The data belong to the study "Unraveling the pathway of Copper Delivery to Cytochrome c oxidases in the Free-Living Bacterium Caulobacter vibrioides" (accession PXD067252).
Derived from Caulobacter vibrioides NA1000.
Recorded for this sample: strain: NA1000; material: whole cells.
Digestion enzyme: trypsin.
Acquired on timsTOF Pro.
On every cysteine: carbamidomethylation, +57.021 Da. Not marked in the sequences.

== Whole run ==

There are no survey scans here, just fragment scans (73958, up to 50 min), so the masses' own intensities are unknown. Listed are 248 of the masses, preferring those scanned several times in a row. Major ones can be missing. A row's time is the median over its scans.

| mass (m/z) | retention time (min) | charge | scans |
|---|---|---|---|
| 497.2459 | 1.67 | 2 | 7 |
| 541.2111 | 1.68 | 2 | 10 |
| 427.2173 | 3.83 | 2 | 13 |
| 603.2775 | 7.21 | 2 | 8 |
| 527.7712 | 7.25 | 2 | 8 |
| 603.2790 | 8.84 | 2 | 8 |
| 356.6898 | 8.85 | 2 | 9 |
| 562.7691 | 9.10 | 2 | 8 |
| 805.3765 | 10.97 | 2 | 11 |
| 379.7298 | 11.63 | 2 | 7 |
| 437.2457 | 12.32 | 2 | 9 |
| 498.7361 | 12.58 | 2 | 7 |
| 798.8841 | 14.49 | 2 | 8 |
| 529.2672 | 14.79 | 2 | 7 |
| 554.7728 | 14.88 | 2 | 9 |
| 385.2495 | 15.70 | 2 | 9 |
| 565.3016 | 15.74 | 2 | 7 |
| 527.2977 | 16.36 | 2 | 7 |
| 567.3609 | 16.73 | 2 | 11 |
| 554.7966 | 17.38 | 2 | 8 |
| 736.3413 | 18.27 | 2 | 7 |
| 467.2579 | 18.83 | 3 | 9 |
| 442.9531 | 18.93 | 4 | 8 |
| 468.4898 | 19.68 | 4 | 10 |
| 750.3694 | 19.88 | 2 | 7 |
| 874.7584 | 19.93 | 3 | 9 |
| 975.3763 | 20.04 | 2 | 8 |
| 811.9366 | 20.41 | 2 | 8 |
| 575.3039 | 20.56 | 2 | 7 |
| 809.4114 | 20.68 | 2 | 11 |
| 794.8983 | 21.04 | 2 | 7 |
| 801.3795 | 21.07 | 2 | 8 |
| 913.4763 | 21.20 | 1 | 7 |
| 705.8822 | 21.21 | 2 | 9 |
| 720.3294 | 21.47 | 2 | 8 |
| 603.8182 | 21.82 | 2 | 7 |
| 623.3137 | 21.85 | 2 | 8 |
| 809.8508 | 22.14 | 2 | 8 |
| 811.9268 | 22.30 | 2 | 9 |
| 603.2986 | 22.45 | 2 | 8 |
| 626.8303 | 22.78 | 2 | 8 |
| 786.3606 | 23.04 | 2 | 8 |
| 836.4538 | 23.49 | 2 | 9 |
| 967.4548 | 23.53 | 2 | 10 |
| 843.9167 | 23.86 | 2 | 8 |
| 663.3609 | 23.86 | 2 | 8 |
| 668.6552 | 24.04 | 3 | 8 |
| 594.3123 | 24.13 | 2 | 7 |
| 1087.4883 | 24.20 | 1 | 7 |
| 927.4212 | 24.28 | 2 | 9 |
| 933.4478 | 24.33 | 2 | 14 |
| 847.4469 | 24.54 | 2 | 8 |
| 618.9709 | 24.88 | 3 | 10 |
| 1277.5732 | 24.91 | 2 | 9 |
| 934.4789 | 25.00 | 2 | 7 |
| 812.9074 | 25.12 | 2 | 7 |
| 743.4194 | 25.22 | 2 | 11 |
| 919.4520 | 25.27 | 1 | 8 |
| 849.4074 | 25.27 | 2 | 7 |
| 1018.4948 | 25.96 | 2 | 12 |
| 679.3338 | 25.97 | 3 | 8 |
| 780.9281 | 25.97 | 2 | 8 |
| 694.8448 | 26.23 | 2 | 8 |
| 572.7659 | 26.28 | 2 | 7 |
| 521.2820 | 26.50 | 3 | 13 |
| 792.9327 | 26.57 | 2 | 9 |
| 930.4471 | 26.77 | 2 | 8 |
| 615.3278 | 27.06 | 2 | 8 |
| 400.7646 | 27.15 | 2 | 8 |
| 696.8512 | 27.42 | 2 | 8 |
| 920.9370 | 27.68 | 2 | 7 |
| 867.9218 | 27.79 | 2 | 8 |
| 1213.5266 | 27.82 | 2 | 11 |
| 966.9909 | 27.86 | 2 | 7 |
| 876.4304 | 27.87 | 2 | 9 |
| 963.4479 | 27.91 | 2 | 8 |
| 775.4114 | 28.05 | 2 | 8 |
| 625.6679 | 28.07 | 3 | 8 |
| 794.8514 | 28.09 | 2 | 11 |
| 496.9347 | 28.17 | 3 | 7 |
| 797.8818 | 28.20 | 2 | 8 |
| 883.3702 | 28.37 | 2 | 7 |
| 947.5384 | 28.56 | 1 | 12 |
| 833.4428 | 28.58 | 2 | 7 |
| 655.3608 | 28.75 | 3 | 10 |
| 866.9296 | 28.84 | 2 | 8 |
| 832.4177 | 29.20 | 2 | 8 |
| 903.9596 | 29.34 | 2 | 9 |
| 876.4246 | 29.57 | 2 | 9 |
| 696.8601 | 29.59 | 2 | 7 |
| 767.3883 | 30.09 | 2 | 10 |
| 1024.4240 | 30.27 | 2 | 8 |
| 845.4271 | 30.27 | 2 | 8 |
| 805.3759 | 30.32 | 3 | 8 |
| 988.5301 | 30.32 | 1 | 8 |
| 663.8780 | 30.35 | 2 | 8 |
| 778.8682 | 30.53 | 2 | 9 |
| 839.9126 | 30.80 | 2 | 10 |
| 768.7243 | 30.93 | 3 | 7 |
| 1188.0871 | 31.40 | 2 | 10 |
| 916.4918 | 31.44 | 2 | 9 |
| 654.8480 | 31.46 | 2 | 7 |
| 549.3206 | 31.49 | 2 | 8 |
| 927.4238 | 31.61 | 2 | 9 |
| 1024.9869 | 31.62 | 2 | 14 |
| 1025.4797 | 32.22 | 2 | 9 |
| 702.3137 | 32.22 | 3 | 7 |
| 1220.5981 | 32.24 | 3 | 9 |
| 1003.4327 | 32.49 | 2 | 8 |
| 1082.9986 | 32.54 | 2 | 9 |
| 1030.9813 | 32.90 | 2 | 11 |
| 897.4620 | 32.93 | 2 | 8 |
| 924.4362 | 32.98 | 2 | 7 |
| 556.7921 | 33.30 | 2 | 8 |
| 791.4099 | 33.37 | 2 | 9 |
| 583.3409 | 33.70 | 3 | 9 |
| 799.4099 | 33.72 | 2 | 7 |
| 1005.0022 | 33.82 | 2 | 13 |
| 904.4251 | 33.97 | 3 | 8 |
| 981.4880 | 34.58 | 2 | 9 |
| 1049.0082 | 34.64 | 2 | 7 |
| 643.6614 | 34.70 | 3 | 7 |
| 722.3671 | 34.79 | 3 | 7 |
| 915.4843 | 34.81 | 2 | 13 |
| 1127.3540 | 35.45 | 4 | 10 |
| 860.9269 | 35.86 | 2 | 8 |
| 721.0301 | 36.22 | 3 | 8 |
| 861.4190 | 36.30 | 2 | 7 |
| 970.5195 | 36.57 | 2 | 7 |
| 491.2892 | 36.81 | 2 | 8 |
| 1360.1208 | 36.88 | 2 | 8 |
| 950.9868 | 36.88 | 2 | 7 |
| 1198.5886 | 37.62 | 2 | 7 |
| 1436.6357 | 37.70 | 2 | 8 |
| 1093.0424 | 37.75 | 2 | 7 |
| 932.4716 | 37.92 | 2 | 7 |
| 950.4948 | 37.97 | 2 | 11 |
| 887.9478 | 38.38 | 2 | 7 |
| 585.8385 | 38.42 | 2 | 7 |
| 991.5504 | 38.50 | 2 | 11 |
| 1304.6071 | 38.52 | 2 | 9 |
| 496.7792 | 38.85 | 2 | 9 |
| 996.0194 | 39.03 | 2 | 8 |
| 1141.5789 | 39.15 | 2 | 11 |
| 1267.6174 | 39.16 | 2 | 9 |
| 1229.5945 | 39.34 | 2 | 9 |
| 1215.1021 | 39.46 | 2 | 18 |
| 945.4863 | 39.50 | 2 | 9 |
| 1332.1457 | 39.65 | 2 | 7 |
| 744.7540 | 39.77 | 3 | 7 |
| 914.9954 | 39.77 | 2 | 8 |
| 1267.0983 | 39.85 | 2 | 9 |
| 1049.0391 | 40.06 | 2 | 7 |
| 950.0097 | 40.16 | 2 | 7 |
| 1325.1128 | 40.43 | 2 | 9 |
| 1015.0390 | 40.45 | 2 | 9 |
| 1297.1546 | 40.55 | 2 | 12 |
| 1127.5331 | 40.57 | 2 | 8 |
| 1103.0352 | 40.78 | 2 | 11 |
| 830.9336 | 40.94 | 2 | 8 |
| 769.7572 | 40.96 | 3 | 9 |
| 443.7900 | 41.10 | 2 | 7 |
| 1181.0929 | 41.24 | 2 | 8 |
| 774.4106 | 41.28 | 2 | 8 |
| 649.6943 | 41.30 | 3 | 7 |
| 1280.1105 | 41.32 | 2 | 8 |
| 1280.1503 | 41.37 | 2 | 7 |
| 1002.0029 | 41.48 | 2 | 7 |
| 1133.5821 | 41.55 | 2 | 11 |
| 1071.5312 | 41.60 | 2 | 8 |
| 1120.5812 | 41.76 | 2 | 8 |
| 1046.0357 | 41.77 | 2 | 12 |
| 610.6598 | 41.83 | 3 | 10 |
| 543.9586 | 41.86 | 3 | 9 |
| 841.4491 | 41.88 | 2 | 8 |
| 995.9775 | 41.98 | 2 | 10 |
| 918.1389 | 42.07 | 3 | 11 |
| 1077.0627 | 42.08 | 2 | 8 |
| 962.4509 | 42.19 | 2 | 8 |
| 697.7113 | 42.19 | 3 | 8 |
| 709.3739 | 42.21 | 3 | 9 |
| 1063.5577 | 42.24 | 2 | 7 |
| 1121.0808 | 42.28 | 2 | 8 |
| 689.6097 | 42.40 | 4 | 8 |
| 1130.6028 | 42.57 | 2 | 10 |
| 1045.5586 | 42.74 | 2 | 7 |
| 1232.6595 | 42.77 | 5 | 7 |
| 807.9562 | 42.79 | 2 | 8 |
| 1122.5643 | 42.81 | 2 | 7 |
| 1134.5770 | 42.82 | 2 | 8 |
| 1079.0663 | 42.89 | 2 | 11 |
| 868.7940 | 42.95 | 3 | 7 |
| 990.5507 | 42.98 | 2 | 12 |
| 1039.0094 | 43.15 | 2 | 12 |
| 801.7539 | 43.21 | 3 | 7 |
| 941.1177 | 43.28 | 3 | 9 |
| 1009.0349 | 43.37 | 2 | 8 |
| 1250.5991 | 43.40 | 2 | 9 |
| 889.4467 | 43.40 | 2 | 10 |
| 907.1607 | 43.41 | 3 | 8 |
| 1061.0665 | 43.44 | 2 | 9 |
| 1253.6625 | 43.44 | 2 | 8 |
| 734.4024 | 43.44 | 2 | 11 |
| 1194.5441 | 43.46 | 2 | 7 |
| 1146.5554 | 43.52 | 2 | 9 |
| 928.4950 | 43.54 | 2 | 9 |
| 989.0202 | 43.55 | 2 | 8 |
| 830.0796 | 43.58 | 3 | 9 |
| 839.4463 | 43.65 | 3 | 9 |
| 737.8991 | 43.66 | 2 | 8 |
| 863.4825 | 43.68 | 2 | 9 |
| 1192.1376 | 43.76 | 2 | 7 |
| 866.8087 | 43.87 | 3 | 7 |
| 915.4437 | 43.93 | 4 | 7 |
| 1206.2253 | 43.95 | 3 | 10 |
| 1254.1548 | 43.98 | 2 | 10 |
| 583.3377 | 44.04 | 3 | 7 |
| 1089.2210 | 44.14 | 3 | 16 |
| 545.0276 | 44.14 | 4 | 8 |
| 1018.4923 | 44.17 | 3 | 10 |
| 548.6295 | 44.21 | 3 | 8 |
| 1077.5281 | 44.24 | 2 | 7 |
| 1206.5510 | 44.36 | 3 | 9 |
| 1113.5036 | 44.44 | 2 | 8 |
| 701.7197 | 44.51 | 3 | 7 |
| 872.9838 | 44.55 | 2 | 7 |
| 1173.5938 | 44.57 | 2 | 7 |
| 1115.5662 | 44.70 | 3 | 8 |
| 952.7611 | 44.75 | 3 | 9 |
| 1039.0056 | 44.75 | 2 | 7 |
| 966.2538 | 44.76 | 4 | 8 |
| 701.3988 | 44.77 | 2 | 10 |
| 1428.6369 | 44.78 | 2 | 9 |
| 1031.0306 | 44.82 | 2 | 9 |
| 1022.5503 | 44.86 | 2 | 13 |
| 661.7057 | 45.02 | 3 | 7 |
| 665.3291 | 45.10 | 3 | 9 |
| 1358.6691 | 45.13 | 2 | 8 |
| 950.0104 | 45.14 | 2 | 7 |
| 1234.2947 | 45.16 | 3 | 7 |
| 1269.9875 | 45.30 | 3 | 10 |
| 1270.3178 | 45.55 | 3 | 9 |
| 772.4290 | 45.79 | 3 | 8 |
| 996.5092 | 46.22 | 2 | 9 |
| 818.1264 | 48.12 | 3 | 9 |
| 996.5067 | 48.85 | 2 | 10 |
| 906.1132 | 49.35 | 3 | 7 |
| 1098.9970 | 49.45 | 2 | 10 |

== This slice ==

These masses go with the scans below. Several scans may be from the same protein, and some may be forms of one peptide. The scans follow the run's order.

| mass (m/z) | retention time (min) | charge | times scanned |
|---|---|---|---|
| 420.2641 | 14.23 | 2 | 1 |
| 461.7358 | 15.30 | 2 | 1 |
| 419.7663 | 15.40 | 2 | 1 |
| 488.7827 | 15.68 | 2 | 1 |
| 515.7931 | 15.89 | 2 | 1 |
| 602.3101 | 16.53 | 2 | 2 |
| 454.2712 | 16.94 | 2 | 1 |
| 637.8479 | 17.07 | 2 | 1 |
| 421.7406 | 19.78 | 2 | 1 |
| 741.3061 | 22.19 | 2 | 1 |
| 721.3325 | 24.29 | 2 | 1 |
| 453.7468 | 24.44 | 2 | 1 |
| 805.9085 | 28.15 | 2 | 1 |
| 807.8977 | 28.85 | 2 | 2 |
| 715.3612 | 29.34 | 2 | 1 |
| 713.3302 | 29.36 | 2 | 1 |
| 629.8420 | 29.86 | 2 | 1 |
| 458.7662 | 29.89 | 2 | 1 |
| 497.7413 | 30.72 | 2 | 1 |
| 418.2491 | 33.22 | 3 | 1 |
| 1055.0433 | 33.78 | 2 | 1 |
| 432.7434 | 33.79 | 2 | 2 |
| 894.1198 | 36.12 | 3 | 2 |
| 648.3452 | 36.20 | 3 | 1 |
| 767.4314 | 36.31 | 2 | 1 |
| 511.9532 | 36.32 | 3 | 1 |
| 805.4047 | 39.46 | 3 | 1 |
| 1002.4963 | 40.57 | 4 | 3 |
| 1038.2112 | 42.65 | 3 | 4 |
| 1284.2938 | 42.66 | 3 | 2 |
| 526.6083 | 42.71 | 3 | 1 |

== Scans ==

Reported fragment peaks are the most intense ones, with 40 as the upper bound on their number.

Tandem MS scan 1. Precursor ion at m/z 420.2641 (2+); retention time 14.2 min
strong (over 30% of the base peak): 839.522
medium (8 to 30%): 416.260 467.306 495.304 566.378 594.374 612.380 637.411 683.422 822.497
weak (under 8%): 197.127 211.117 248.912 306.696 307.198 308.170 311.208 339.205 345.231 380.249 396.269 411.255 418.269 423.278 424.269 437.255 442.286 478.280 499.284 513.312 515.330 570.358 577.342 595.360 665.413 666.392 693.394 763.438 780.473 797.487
Best match: RAPVAVAR (confident, 99%)
Source protein: Phospholipase D (CCNA_00556, A0A0H3C739)
Peak identities: precursor at 839.522 | y6 at 612.380 | b6 at 594.374 | b5 at 495.304 | a6 at 566.378 | y4 at 416.260 | y7 at 683.422 | a5 at 467.306 | b4 at 424.269 | y5 at 515.330 | b7 at 665.413 | int(APVA) at 339.205 | b5-NH3 at 478.280 | y7-NH3 at 666.392 | y6-NH3 at 595.360 | b2-NH3 at 211.117 | b6-NH3 at 577.342 | precursor-H2O²⁺ at 411.255 | y3 at 345.231 | b3-NH3 at 308.170 | y6²⁺ at 306.696

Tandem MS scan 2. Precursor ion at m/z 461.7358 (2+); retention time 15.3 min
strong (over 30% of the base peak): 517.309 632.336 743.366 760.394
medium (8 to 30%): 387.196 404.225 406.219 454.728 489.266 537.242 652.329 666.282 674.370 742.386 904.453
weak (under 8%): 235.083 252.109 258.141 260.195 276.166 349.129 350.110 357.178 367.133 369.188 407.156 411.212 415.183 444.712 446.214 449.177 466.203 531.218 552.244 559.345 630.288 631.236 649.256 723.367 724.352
Best match: QAAYDVQK (fairly confident, 90%)
Source protein: Uncharacterized protein (CCNA_00519, A0A0H3C615)
Peak identities: y4 at 489.266 | y5 at 652.329 | b5-H2O at 531.218 | y6 at 723.367 | y2-NH3 at 258.141 | b6-H2O at 630.288
Probably mixed in: YQDIQTR, 2+, precursor 462.23. Ions: y2 at 276.166 | y3 at 404.225 | b3 at 407.156 | y4 at 517.309 | y5 at 632.336 | y6 at 760.394

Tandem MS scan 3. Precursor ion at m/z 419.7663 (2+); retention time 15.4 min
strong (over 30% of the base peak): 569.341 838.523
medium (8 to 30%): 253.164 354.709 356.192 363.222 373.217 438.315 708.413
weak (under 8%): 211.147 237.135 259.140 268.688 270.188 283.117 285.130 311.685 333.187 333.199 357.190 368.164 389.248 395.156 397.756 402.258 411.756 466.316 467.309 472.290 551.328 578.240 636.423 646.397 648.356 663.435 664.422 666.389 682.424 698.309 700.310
Best match: LRPVPTR (confident, 99%)
Source protein: Phospholipase D (CCNA_00556, A0A0H3C739)
Peak identities: precursor at 838.523 | y5 at 569.341 | b2-NH3 at 253.164 | y3 at 373.217 | y6-NH3 at 708.413 | y3-NH3 at 356.192 | y6²⁺ at 363.222 | y6-NH3²⁺ at 354.709 | b2 at 270.188 | b4 at 466.316 | y4 at 472.290 | a6 at 636.423 | b6 at 664.422 | y5-H2O at 551.328 | y2-NH3 at 259.140 | b6-H2O at 646.397

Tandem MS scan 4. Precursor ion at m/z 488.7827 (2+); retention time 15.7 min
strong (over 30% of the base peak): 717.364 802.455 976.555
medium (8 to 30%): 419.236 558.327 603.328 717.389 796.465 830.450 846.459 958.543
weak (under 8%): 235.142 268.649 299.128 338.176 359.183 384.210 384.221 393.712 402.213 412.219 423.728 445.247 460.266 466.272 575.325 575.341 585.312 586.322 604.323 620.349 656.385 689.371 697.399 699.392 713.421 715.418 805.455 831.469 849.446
Best match: YVRPSNLK (confident, 98%)
Source protein: ABC transporter, HlyB/MsbA family (CC_3420, Q9A2Y6)
Peak identities: precursor at 976.555 | b6 at 717.364 | a7 at 802.455 | y7-NH3 at 796.465 | y5 at 558.327 | b7 at 830.450 | b5 at 603.328 | b3 at 419.236 | b3-NH3 at 402.213 | a6 at 689.371 | y6-NH3 at 697.399 | a2 at 235.142 | a5 at 575.325 | b6²⁺ at 359.183 | b5-H2O at 585.312 | int(PSNL) at 412.219

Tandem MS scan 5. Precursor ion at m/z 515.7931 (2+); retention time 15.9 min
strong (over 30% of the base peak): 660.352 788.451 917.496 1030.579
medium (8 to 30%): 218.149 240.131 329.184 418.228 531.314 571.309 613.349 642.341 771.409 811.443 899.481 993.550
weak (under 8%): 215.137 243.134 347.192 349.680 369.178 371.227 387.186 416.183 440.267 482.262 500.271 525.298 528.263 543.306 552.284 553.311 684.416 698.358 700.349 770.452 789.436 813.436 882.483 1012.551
Best match: LEKELAEAK (confident, 99%)
Source protein: Alanine--tRNA ligase (alaS, Q9A5C1)
Peak identities: precursor at 1030.579 | y7 at 788.451 | y6 at 660.352 | y8 at 917.496 | y5 at 531.314 | y6-H2O at 642.341 | y8-H2O at 899.481 | y4 at 418.228 | y3-H2O at 329.184 | y2 at 218.149 | b5 at 613.349 | b4 at 500.271 | b3 at 371.227 | b7 at 813.436 | b4-H2O at 482.262 | a2 at 215.137 | int(EKE) at 387.186 | b2 at 243.134 | int(EKE-H2O) at 369.178 | y3 at 347.192

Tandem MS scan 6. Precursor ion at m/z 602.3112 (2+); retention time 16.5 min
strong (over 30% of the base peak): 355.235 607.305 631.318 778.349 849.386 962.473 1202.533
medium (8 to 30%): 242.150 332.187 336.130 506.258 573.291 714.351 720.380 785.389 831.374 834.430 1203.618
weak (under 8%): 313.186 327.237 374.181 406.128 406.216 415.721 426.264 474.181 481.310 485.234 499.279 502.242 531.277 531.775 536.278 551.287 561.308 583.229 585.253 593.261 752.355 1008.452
Best match: AAVIAM(+15.99)GGQGAGGK (fairly confident, 90%)
Source protein: Alanine--tRNA ligase (alaS, Q9A5C1)
Peak identities: y10 at 849.386 | y11 at 962.473 | y8 at 631.318 | y9 at 778.349 | b4 at 355.235 | y10-CH4SO at 785.389 | b3 at 242.150 | precursor at 1203.618 | y4 at 332.187 | y9-CH4SO at 714.351 | a4 at 327.237 | b5 at 426.264 | y12²⁺ at 531.277

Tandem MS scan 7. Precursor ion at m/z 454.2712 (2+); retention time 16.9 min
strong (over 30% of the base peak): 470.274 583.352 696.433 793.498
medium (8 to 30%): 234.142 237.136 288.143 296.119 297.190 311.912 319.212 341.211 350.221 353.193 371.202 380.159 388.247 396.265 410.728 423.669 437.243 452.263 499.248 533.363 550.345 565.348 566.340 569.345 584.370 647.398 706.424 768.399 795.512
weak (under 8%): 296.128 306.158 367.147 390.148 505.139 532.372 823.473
Best match: GGPIIVHSK (confident, 99%)
Source protein: Phospholipase D (CCNA_00556, A0A0H3C739)
Peak identities: y5 at 583.352 | y4 at 470.274 | y6 at 696.433 | y7 at 793.498 | y3 at 371.202 | y7-H2O²⁺ at 388.247 | y4-H2O at 452.263 | y5-H2O at 565.348 | y5-NH3 at 566.340 | y3-H2O at 353.193 | y2 at 234.142

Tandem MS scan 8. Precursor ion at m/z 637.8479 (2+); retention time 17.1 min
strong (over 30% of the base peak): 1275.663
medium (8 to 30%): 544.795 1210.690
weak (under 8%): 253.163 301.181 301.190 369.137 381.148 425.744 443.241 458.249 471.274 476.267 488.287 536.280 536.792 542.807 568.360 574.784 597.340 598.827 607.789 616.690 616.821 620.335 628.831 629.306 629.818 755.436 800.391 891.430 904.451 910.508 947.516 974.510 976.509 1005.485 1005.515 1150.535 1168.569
Best match: LRGQLSTM(+15.99)APGK (fairly confident, 90%)
Source protein: Methyl-accepting chemotaxis protein (CCNA_00543, A0A0H3C4X3)
Peak identities: b9 at 974.510 | precursor-H2O²⁺ at 628.831 | b10²⁺ at 536.280 | y3 at 301.190 | b2-NH3 at 253.163 | y10 at 1005.515 | b8-H2O²⁺ at 443.241 | b5 at 568.360

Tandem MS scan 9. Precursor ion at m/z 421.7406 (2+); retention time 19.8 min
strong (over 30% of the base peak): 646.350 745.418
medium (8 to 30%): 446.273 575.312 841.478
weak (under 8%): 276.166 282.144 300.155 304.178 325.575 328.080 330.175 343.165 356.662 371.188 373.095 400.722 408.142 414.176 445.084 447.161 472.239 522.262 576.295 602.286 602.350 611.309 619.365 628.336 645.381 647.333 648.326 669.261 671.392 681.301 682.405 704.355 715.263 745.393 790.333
Best match: PVAEVATR (confident, 99%)
Source protein: Alanine--tRNA ligase (alaS, Q9A5C1)
Peak identities: y6 at 646.350 | y7 at 745.418 | y4 at 446.273 | y5 at 575.312 | int(VAE) at 300.155 | y2 at 276.166 | y3-NH3 at 330.175 | y6-H2O at 628.336 | int(VAE-H2O) at 282.144

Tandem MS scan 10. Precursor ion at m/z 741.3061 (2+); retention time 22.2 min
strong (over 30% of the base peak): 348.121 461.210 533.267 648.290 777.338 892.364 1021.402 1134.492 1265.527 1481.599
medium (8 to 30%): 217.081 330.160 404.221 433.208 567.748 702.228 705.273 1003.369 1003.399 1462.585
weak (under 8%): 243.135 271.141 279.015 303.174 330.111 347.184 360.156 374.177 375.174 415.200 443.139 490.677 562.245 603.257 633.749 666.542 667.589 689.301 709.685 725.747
Best match: TDMIEDEDETGAR (tentative, 50%) or TDMLEDEDETGAR (tentative, 50%)
The I/L forms fit the peaks equally well.
Source protein: ABC transporter, HlyB/MsbA family (CC_3420, Q9A2Y6)
Peak identities, taking the likeliest candidate: y9 at 1021.402 | y8 at 892.364 | b3 at 348.121 | y10 at 1134.492 | precursor at 1481.599 | y6 at 648.290 | y11 at 1265.527 | y7 at 777.338 | b4 at 461.210 | y5 at 533.267 | y9-H2O at 1003.399 | b6 at 705.273 | y4 at 404.221 | b2 at 217.081 | a4 at 433.208 | y10²⁺ at 567.748 | int(DMI) at 360.156 | b3-H2O at 330.111 | y3 at 303.174 | int(IE) at 243.135

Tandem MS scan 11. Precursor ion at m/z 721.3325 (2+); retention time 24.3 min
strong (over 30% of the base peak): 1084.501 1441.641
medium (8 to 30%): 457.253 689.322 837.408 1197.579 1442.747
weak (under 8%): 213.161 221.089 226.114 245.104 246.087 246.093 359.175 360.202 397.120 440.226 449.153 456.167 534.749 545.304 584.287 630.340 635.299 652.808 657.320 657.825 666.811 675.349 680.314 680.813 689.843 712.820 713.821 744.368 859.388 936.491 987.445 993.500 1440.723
Best match: M(+15.99)PGM(+15.99)GVYEEQIR (fairly confident, 90%)
Source protein: Methyl-accepting chemotaxis protein (CCNA_00543, A0A0H3C4X3)
Peak identities: precursor at 1441.641 | y6 at 837.408 | y7 at 936.491 | y5-NH3 at 657.320 | y8 at 993.500 | b4 at 449.153 | precursor-NH3²⁺ at 712.820 | y4 at 545.304

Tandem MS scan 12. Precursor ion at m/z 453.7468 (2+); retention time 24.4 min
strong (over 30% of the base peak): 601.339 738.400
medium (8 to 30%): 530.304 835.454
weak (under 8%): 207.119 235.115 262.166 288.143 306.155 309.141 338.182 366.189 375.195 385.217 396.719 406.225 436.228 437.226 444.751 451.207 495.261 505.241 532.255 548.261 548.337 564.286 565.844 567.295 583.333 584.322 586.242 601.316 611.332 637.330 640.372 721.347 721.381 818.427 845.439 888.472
Best match: unknown

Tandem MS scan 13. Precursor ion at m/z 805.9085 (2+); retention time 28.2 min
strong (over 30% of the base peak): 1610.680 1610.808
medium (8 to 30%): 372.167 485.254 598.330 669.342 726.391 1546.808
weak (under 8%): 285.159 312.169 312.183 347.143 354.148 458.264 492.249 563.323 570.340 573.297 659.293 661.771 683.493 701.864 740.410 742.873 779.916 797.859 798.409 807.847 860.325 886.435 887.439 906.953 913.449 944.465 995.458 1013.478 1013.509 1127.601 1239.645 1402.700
Best match: HAYLLGASEPLM(+15.99)HR (confident, 99%)
Source protein: Alanine--tRNA ligase (alaS, Q9A5C1)
Peak identities: precursor at 1610.808 | b5 at 598.330 | y5 at 669.342 | b7 at 726.391 | b3 at 372.167 | b4 at 485.254 | y11 at 1239.645 | y9 at 1013.478 | a5 at 570.340 | y2 at 312.183 | y12 at 1402.700 | y12²⁺ at 701.864 | y9-H2O at 995.458

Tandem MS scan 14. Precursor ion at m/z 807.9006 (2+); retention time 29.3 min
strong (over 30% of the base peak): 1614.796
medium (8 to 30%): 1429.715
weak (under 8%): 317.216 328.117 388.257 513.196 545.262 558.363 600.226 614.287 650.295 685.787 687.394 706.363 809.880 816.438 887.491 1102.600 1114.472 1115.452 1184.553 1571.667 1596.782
Best match: GGAPDDSKAEEGLAAVK (confident, 99%)
Source protein: Alanine--tRNA ligase (alaS, Q9A5C1)
Peak identities: precursor at 1614.796 | y14 at 1429.715 | y9 at 887.491 | y8 at 816.438 | y4 at 388.257 | y3 at 317.216 | b7 at 600.226 | y11 at 1102.600 | y7 at 687.394 | y6 at 558.363 | b6 at 513.196 | int(PDD) at 328.117 | b13²⁺ at 614.287 | y14-H2O²⁺ at 706.363 | b12 at 1114.472

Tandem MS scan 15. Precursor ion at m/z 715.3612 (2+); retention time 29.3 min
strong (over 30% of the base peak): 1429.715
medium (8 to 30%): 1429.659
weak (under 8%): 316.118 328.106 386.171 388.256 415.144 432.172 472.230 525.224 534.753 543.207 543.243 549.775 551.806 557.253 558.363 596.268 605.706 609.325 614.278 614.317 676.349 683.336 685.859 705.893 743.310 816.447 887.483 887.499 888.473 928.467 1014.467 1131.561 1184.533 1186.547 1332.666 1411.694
Relative to scan 14, this peptide measures about 185.08 Da lighter. Recurring here: that scan's y4, y6, y8 and y9. Moved by the same mass: that scan's b7 to 415.144 (b4 here).
Best match: PDDSKAEEGLAAVK (confident, 99%)
Source protein: Alanine--tRNA ligase (alaS, Q9A5C1)
Peak identities: precursor at 1429.715 | b5 at 543.243 | b4 at 415.144 | y6 at 558.363 | b12 at 1184.533 | y4 at 388.256 | y9 at 887.483 | b6 at 614.278 | y8 at 816.447 | y13 at 1332.666 | y12²⁺ at 609.325 | b6-H2O at 596.268 | y11²⁺ at 551.806 | b7 at 743.310 | b11²⁺ at 557.253 | b5-H2O at 525.224

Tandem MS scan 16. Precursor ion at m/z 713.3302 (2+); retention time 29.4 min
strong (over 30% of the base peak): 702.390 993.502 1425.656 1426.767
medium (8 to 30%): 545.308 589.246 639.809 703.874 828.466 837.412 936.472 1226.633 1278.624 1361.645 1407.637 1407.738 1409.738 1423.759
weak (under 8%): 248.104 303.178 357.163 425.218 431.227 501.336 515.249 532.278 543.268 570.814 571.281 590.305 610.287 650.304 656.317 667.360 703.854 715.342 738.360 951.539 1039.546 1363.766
Against scan 11, the neutral mass is about 16.00 Da lighter. Shared peaks include scan 11's y4, y6, y7 and y8.
Best match: M(+15.99)PGMGVYEEQIR (fairly confident, 85%)
Source protein: Methyl-accepting chemotaxis protein (CCNA_00543, A0A0H3C4X3)
Peak identities: precursor at 1425.656 | y8 at 993.502 | y6 at 837.412 | b6 at 589.246 | y4 at 545.308 | y11 at 1278.624 | y7 at 936.472 | y11²⁺ at 639.809

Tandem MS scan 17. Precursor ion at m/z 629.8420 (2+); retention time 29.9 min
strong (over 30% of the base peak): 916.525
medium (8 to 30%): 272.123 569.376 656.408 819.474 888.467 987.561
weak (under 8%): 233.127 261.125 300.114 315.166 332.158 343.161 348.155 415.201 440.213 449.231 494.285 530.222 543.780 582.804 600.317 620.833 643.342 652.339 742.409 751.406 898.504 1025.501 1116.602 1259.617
Best match: AAEAPYSPVVVR (confident, 99%)
Source protein: Uncharacterized protein (CCNA_00519, A0A0H3C615)
Peak identities: y8 at 916.525 | y6 at 656.408 | y5 at 569.376 | y9 at 987.561 | b3 at 272.123 | y7 at 819.474 | int(PYS) at 348.155 | b4 at 343.161 | y9²⁺ at 494.285 | y10 at 1116.602 | a4 at 315.166 | int(PY) at 261.125 | int(PY-CO) at 233.127 | int(PYSPVV) at 643.342 | int(APY) at 332.158 | b5 at 440.213 | precursor-H2O²⁺ at 620.833

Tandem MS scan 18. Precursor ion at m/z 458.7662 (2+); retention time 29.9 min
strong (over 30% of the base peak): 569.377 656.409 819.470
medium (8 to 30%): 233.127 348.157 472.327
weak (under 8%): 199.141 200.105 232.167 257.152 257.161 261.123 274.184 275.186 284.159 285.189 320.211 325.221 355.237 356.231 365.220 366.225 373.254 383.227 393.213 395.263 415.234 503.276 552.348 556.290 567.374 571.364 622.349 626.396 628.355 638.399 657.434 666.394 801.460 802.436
Compared with scan 17, the neutral mass is about 342.15 Da lighter. The peaks in common include scan 17's y5, y6 and y7.
Best match: PYSPVVVR (confident, 99%)
Source protein: Uncharacterized protein (CCNA_00519, A0A0H3C615)
Peak identities: y6 at 656.409 | y5 at 569.377 | y7 at 819.470 | a2 at 233.127 | b3 at 348.157 | y4 at 472.327 | y6-H2O at 638.399 | int(SPVV) at 383.227 | int(SPV) at 284.159 | y2-NH3 at 257.161 | y3 at 373.254 | b2 at 261.123 | y3-NH3 at 356.231 | y5-NH3 at 552.348 | y7-H2O at 801.460 | y5²⁺ at 285.189 | y7-NH3 at 802.436 | y2 at 274.184 | int(PVVV) at 395.263

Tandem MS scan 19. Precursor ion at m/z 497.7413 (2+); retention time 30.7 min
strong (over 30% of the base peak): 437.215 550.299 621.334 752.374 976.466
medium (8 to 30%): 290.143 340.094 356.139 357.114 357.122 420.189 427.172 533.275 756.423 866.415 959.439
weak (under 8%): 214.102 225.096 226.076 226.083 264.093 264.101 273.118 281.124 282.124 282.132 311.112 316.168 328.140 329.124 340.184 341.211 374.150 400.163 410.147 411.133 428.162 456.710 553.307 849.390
Best match: QNMALFDR (confident, 99%)
Source protein: Methyl-accepting chemotaxis protein (CCNA_00543, A0A0H3C4X3)
Peak identities: y4 at 550.299 | y5 at 621.334 | y3 at 437.215 | y6 at 752.374 | b3-NH3 at 357.122 | y7 at 866.415 | y3-NH3 at 420.189 | b3-H2O at 356.139 | b4-H2O at 427.172 | y4-NH3 at 533.275 | y2 at 290.143 | y7-NH3 at 849.390 | b4-NH3 at 428.162 | b3 at 374.150 | b2-H2O at 225.096 | b2-NH3 at 226.083 | y2-NH3 at 273.118 | int(MAL) at 316.168

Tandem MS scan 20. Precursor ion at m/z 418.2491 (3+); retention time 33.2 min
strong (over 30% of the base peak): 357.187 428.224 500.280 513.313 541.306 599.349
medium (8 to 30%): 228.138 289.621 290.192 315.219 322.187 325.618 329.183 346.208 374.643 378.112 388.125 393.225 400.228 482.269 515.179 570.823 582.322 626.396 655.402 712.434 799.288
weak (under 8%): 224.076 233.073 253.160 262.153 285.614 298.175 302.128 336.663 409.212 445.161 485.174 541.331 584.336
Best match: RAEALIVET(-18.01)LR (tentative, 60%) or RAEALIVE(-18.01)TLR (doubtful, 25%)
The site of the modification is ambiguous.
Source protein: Alanine--tRNA ligase (alaS, Q9A5C1)
Peak identities, taking the likeliest candidate: a5 at 513.313 | y5 at 599.349 | b5 at 541.306 | b4 at 428.224 | y4 at 500.280 | b3 at 357.187 | a4 at 400.228 | y6 at 712.434 | y4-H2O at 482.269 | y5-NH3 at 582.322 | b5-H2O²⁺ at 262.153

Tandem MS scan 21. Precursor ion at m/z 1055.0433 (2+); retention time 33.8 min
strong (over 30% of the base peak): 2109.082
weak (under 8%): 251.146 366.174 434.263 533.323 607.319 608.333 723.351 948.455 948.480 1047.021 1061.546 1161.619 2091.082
Best match: LHDLQDGAVVIDGQDVSTVK (fairly confident, 90%)
Source protein: ABC transporter, HlyB/MsbA family (CC_3420, Q9A2Y6)
Peak identities: y9 at 948.455 | b5 at 607.319 | b11 at 1161.619 | b3 at 366.174 | y5 at 533.323 | y10 at 1061.546 | b2 at 251.146 | y4 at 434.263

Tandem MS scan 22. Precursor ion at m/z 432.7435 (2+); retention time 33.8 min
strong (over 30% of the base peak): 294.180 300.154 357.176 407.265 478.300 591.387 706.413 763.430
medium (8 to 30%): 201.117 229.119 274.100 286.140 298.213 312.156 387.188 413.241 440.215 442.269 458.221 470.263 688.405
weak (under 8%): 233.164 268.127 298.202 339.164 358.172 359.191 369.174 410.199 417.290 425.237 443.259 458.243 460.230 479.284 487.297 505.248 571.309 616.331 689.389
Best match: TGDIALFK (confident, 99%)
Source protein: Alanine--tRNA ligase (alaS, Q9A5C1)
Peak identities: y7 at 763.430 | y4 at 478.300 | y2 at 294.180 | y6 at 706.413 | int(GDIA) at 357.176 | y5 at 591.387 | int(DIA) at 300.154 | y3 at 407.265 | b3 at 274.100 | int(GDI) at 286.140 | b5 at 458.221 | int(DIAL) at 413.241 | b4 at 387.188 | int(DI) at 229.119 | b5-H2O at 440.215 | int(IAL) at 298.213 | y6-H2O at 688.405 | a4 at 359.191 | y6-NH3 at 689.389 | b4-H2O at 369.174 | b6 at 571.309

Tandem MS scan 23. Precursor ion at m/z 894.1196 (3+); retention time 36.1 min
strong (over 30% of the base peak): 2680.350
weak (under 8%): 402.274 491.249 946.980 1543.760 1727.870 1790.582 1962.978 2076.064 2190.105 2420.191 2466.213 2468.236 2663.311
Best match: TLFENIAYGKPDATREEVEDAAIK (fairly confident, 90%)
Source protein: ABC transporter, HlyB/MsbA family (CC_3420, Q9A2Y6)
Peak identities: precursor at 2680.350 | y18 at 1962.978 | b4 at 491.249 | y22 at 2466.213 | y14 at 1543.760 | y20 at 2190.105 | y4 at 402.274 | y19 at 2076.064

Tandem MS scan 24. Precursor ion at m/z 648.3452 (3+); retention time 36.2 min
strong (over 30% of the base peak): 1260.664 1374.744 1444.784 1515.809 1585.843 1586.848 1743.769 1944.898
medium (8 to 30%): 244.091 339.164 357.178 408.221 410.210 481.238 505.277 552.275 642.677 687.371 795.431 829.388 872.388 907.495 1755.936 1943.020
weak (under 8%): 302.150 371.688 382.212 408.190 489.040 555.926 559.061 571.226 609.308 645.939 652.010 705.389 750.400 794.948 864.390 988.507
Best match: EGGLAAAINALDAHGGPPRR (fairly confident, 90%)
Source protein: Phospholipase D (CCNA_00556, A0A0H3C739)
Peak identities: y15 at 1515.809 | y14 at 1444.784 | y16 at 1586.848 | y12 at 1260.664 | y13²⁺ at 687.371 | b4-H2O at 339.164 | b7-H2O at 552.275 | b5-H2O at 410.210 | precursor-NH3³⁺ at 642.677 | b4 at 357.178 | b3 at 244.091 | y19²⁺ at 907.495 | precursor at 1943.020 | b6-H2O at 481.238

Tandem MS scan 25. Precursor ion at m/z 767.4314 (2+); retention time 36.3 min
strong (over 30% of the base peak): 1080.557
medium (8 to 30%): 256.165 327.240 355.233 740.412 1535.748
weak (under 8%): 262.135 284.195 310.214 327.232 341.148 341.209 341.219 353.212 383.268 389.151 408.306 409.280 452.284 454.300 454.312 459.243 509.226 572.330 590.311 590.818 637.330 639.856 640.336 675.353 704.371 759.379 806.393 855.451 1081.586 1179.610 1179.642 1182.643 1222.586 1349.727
Best match: AIAVVPQDPALFHR (confident, 99%)
Source protein: ABC transporter, HlyB/MsbA family (CC_3420, Q9A2Y6)
Peak identities: y9 at 1080.557 | b4 at 355.233 | b3 at 256.165 | y6 at 740.412 | a4 at 327.240 | b5 at 454.300 | y7 at 855.451 | y3 at 459.243 | int(IAV) at 284.195 | y10²⁺ at 590.311 | y10 at 1179.642 | y11²⁺ at 639.856 | y12 at 1349.727 | y4 at 572.330

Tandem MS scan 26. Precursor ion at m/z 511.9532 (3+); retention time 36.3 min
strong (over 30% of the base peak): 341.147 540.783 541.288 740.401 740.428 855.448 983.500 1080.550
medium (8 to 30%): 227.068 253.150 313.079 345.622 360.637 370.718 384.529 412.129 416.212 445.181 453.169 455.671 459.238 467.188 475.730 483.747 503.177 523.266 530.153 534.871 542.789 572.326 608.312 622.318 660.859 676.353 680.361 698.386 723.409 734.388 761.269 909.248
Same neutral mass as scan 25, in a different charge state and at about the same time. Shared peaks include that scan's y3, y4, y6, y7 and y9.
Best match: AIAVVPQDPALFHR (fairly confident, 90%)
Source protein: ABC transporter, HlyB/MsbA family (CC_3420, Q9A2Y6)
Peak identities: y6 at 740.428 | y7 at 855.448 | y9²⁺ M+1 at 541.288 | y9²⁺ at 540.783 | y8 at 983.500 | int(PQD) at 341.147 | y9 at 1080.550 | y3 at 459.238 | y8-NH3²⁺ at 483.747 | y6²⁺ at 370.718 | int(PQDPAL) at 622.318 | y13-NH3²⁺ at 723.409 | y4 at 572.326

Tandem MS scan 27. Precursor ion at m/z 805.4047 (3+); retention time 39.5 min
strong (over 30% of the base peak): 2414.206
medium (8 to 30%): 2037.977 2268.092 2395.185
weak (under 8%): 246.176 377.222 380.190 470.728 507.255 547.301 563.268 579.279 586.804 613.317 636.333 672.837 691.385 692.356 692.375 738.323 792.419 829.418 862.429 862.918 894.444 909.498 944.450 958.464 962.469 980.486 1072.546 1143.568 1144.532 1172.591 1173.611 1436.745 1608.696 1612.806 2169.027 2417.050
Best match: RLYNTASSSYVTLEHLSDMVK (confident, 99%)
Source protein: Methyl-accepting chemotaxis protein (CCNA_00543, A0A0H3C4X3)
Peak identities: precursor at 2414.206 | b18 at 2037.977 | b20 at 2268.092 | b9-H2O at 962.469 | y5 at 579.279 | b19 at 2169.027 | b10-H2O²⁺ at 563.268 | y8 at 958.464 | y6 at 692.356 | y7 at 829.418 | y3 at 377.222 | b9 at 980.486 | y8-H2O²⁺ at 470.728 | y10 at 1172.591 | y11²⁺ at 636.333 | int(LEH) at 380.190 | y10²⁺ at 586.804 | y2 at 246.176 | b4 at 547.301

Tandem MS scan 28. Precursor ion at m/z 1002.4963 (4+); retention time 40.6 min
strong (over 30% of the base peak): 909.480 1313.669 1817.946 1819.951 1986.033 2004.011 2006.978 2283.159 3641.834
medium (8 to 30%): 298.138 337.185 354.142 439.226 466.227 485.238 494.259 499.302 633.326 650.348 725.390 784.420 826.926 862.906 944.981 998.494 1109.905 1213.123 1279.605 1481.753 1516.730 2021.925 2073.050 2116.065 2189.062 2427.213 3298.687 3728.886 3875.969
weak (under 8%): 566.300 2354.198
Best match: MFSPFAYVRPEDAAAAPAEPAPAPAPAPPSDDSLADLKR (fairly confident, 90%)
Source protein: Methyl-accepting chemotaxis protein (CCNA_00543, A0A0H3C4X3)
Peak identities: y23 at 2283.159 | y20 at 1986.033 | y12 at 1313.669 | y18 at 1817.946 | y18²⁺ at 909.480 | y36 at 3641.834 | y37 at 3728.886 | b16²⁺ at 862.906 | y14 at 1481.753 | int(PAEPA) at 466.227 | b19 at 2021.925 | int(PAPA) at 337.185 | int(PAE) at 298.138 | y19²⁺ at 944.981 | y38 at 3875.969 | y25²⁺ at 1213.123 | y24 at 2354.198

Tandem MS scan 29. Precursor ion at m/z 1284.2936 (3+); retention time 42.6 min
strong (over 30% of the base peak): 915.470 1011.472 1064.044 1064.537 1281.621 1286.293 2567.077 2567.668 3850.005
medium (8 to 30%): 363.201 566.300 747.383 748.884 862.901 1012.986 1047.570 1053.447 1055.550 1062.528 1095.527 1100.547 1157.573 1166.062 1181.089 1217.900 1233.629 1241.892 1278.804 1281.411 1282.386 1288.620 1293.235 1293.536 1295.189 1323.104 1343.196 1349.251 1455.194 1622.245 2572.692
Best match: MFSPFAYVRPEDAAAAPAEPAPAPAPAPPSDDSLADLK (tentative, 60%)
Source protein: Methyl-accepting chemotaxis protein (CCNA_00543, A0A0H3C4X3), if the peptide is right
Peak identities: y22²⁺ M+1 at 1064.537 | y19²⁺ at 915.470 | b19²⁺ at 1011.472 | y22²⁺ at 1064.044 | y15²⁺ at 747.383 | b21²⁺ at 1095.527 | y11 at 1157.573 | int(PAPP) at 363.201 | b16²⁺ at 862.901

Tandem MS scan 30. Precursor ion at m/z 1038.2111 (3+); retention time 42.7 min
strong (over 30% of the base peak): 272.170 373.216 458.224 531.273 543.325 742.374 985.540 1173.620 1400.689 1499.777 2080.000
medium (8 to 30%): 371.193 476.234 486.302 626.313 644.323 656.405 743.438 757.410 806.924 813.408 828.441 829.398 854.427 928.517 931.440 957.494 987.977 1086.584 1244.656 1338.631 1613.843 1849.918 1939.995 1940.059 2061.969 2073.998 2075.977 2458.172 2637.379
Best match: SLSTSPALAESADVAVLQQASTGGQSLGLTPR (confident, 99%)
Source protein: Uncharacterized protein (CCNA_00519, A0A0H3C615)
Peak identities: y5 at 543.325 | y3 at 373.216 | y15-NH3²⁺ at 742.374 | y2 at 272.170 | b15 at 1400.689 | y12 at 1173.620 | y10 at 985.540 | b5-H2O at 458.224 | b20 at 1939.995 | y27 at 2637.379 | y11 at 1086.584 | b4-H2O at 371.193 | y7 at 743.438 | b5 at 476.234 | y9 at 928.517 | b10 at 957.494 | b8 at 757.410 | y13 at 1244.656 | b9 at 828.441 | y4 at 486.302 | b7 at 644.323 | b7-H2O at 626.313 | y16 at 1613.843 | y6 at 656.405

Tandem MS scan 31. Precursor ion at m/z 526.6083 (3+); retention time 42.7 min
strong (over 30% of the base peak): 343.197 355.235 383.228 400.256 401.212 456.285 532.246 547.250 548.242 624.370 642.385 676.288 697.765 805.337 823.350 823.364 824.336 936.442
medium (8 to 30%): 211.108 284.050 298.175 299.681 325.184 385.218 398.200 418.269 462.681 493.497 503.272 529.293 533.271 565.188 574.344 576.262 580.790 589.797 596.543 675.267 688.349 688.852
Best match: SVLTQIIFEEENR (fairly confident, 90%)
Source protein: Methyl-accepting chemotaxis protein (CCNA_00543, A0A0H3C4X3)
Peak identities: y6 at 823.364 | y5 at 676.288 | int(LTQI) at 456.285 | y4 at 547.250 | b6 at 642.385 | y6-H2O at 805.337 | int(LTQ) at 343.197 | b4-H2O at 383.228 | b6-H2O at 624.370 | y7 at 936.442 | int(QII) at 355.235 | b5 at 529.293 | y9-NH3²⁺ at 580.790

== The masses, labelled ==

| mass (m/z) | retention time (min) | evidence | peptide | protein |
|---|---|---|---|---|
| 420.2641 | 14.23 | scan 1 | RAPVAVAR | Phospholipase D (A0A0H3C739) |
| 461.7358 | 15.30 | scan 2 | QAAYDVQK | Uncharacterized protein (A0A0H3C615) |
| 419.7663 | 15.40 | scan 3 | LRPVPTR | Phospholipase D (A0A0H3C739) |
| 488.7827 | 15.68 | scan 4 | YVRPSNLK | ABC transporter, HlyB/MsbA family (Q9A2Y6) |
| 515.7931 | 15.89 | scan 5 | LEKELAEAK | alaS |
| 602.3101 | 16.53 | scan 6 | AAVIAM(+15.99)GGQGAGGK | alaS |
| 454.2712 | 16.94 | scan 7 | GGPIIVHSK | Phospholipase D (A0A0H3C739) |
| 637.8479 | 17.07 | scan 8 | LRGQLSTM(+15.99)APGK | Methyl-accepting chemotaxis protein (A0A0H3C4X3) |
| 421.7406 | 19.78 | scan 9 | PVAEVATR | alaS |
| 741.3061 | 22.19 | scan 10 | TDMIEDEDETGAR (I or L uncertain) | ABC transporter, HlyB/MsbA family (Q9A2Y6) |
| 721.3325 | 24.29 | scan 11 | M(+15.99)PGM(+15.99)GVYEEQIR | Methyl-accepting chemotaxis protein (A0A0H3C4X3) |
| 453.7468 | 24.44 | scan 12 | not assigned | - |
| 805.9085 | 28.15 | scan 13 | HAYLLGASEPLM(+15.99)HR | alaS |
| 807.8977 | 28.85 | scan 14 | GGAPDDSKAEEGLAAVK | alaS |
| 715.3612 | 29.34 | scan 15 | PDDSKAEEGLAAVK | alaS |
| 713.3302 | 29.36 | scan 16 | M(+15.99)PGMGVYEEQIR | Methyl-accepting chemotaxis protein (A0A0H3C4X3) |
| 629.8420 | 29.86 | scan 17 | AAEAPYSPVVVR | Uncharacterized protein (A0A0H3C615) |
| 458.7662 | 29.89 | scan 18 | PYSPVVVR | Uncharacterized protein (A0A0H3C615) |
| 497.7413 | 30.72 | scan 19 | QNMALFDR | Methyl-accepting chemotaxis protein (A0A0H3C4X3) |
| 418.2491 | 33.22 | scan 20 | RAEALIVET(-18.01)LR (site uncertain) | alaS |
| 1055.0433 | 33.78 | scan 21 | LHDLQDGAVVIDGQDVSTVK | ABC transporter, HlyB/MsbA family (Q9A2Y6) |
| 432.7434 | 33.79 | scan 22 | TGDIALFK | alaS |
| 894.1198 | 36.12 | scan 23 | TLFENIAYGKPDATREEVEDAAIK | ABC transporter, HlyB/MsbA family (Q9A2Y6) |
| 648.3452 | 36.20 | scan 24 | EGGLAAAINALDAHGGPPRR | Phospholipase D (A0A0H3C739) |
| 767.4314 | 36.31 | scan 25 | AIAVVPQDPALFHR | ABC transporter, HlyB/MsbA family (Q9A2Y6) |
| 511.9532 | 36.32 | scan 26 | AIAVVPQDPALFHR | ABC transporter, HlyB/MsbA family (Q9A2Y6) |
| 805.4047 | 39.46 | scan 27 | RLYNTASSSYVTLEHLSDMVK | Methyl-accepting chemotaxis protein (A0A0H3C4X3) |
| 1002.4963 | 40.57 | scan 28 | MFSPFAYVRPEDAAAAPAEPAPAPAPAPPSDDSLADLKR | Methyl-accepting chemotaxis protein (A0A0H3C4X3) |
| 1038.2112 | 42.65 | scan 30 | SLSTSPALAESADVAVLQQASTGGQSLGLTPR | Uncharacterized protein (A0A0H3C615) |
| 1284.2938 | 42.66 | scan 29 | MFSPFAYVRPEDAAAAPAEPAPAPAPAPPSDDSLADLK (uncertain) | Methyl-accepting chemotaxis protein (A0A0H3C4X3), if the peptide is right |
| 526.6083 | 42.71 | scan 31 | SVLTQIIFEEENR | Methyl-accepting chemotaxis protein (A0A0H3C4X3) |

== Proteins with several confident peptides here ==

- Scans 1, 3, 7 and 24: 4 peptides of Phospholipase D (CCNA_00556, A0A0H3C739). These scans cover residues 239-246, 350-358 and 426-452 of its 505 residues.
- Scans 2, 17, 18 and 30: 4 peptides of Uncharacterized protein (CCNA_00519, A0A0H3C615). These scans cover residues 173-180 and 200-243 of its 358 residues.
- Scans 4, 10, 21, 23, 25 and 26: 5 peptides of ABC transporter, HlyB/MsbA family (CC_3420, Q9A2Y6). These scans cover residues 237-249, 436-443, 642-661 and 668-705 of its 832 residues.
- Scans 5, 6, 9, 13, 14, 15, 20 and 22: 8 peptides of Alanine--tRNA ligase (alaS, Q9A5C1). These scans cover residues 312-325, 343-353, 681-688, 731-738, 749-757, 840-853 and 859-875 of its 880 residues.
- Scans 8, 11, 16, 19, 27, 28 and 31: 6 peptides of Methyl-accepting chemotaxis protein (CCNA_00543, A0A0H3C4X3). These scans cover residues 31-51, 70-82, 127-158 and 162-200 of its 216 residues. Scan 29 may belong here too.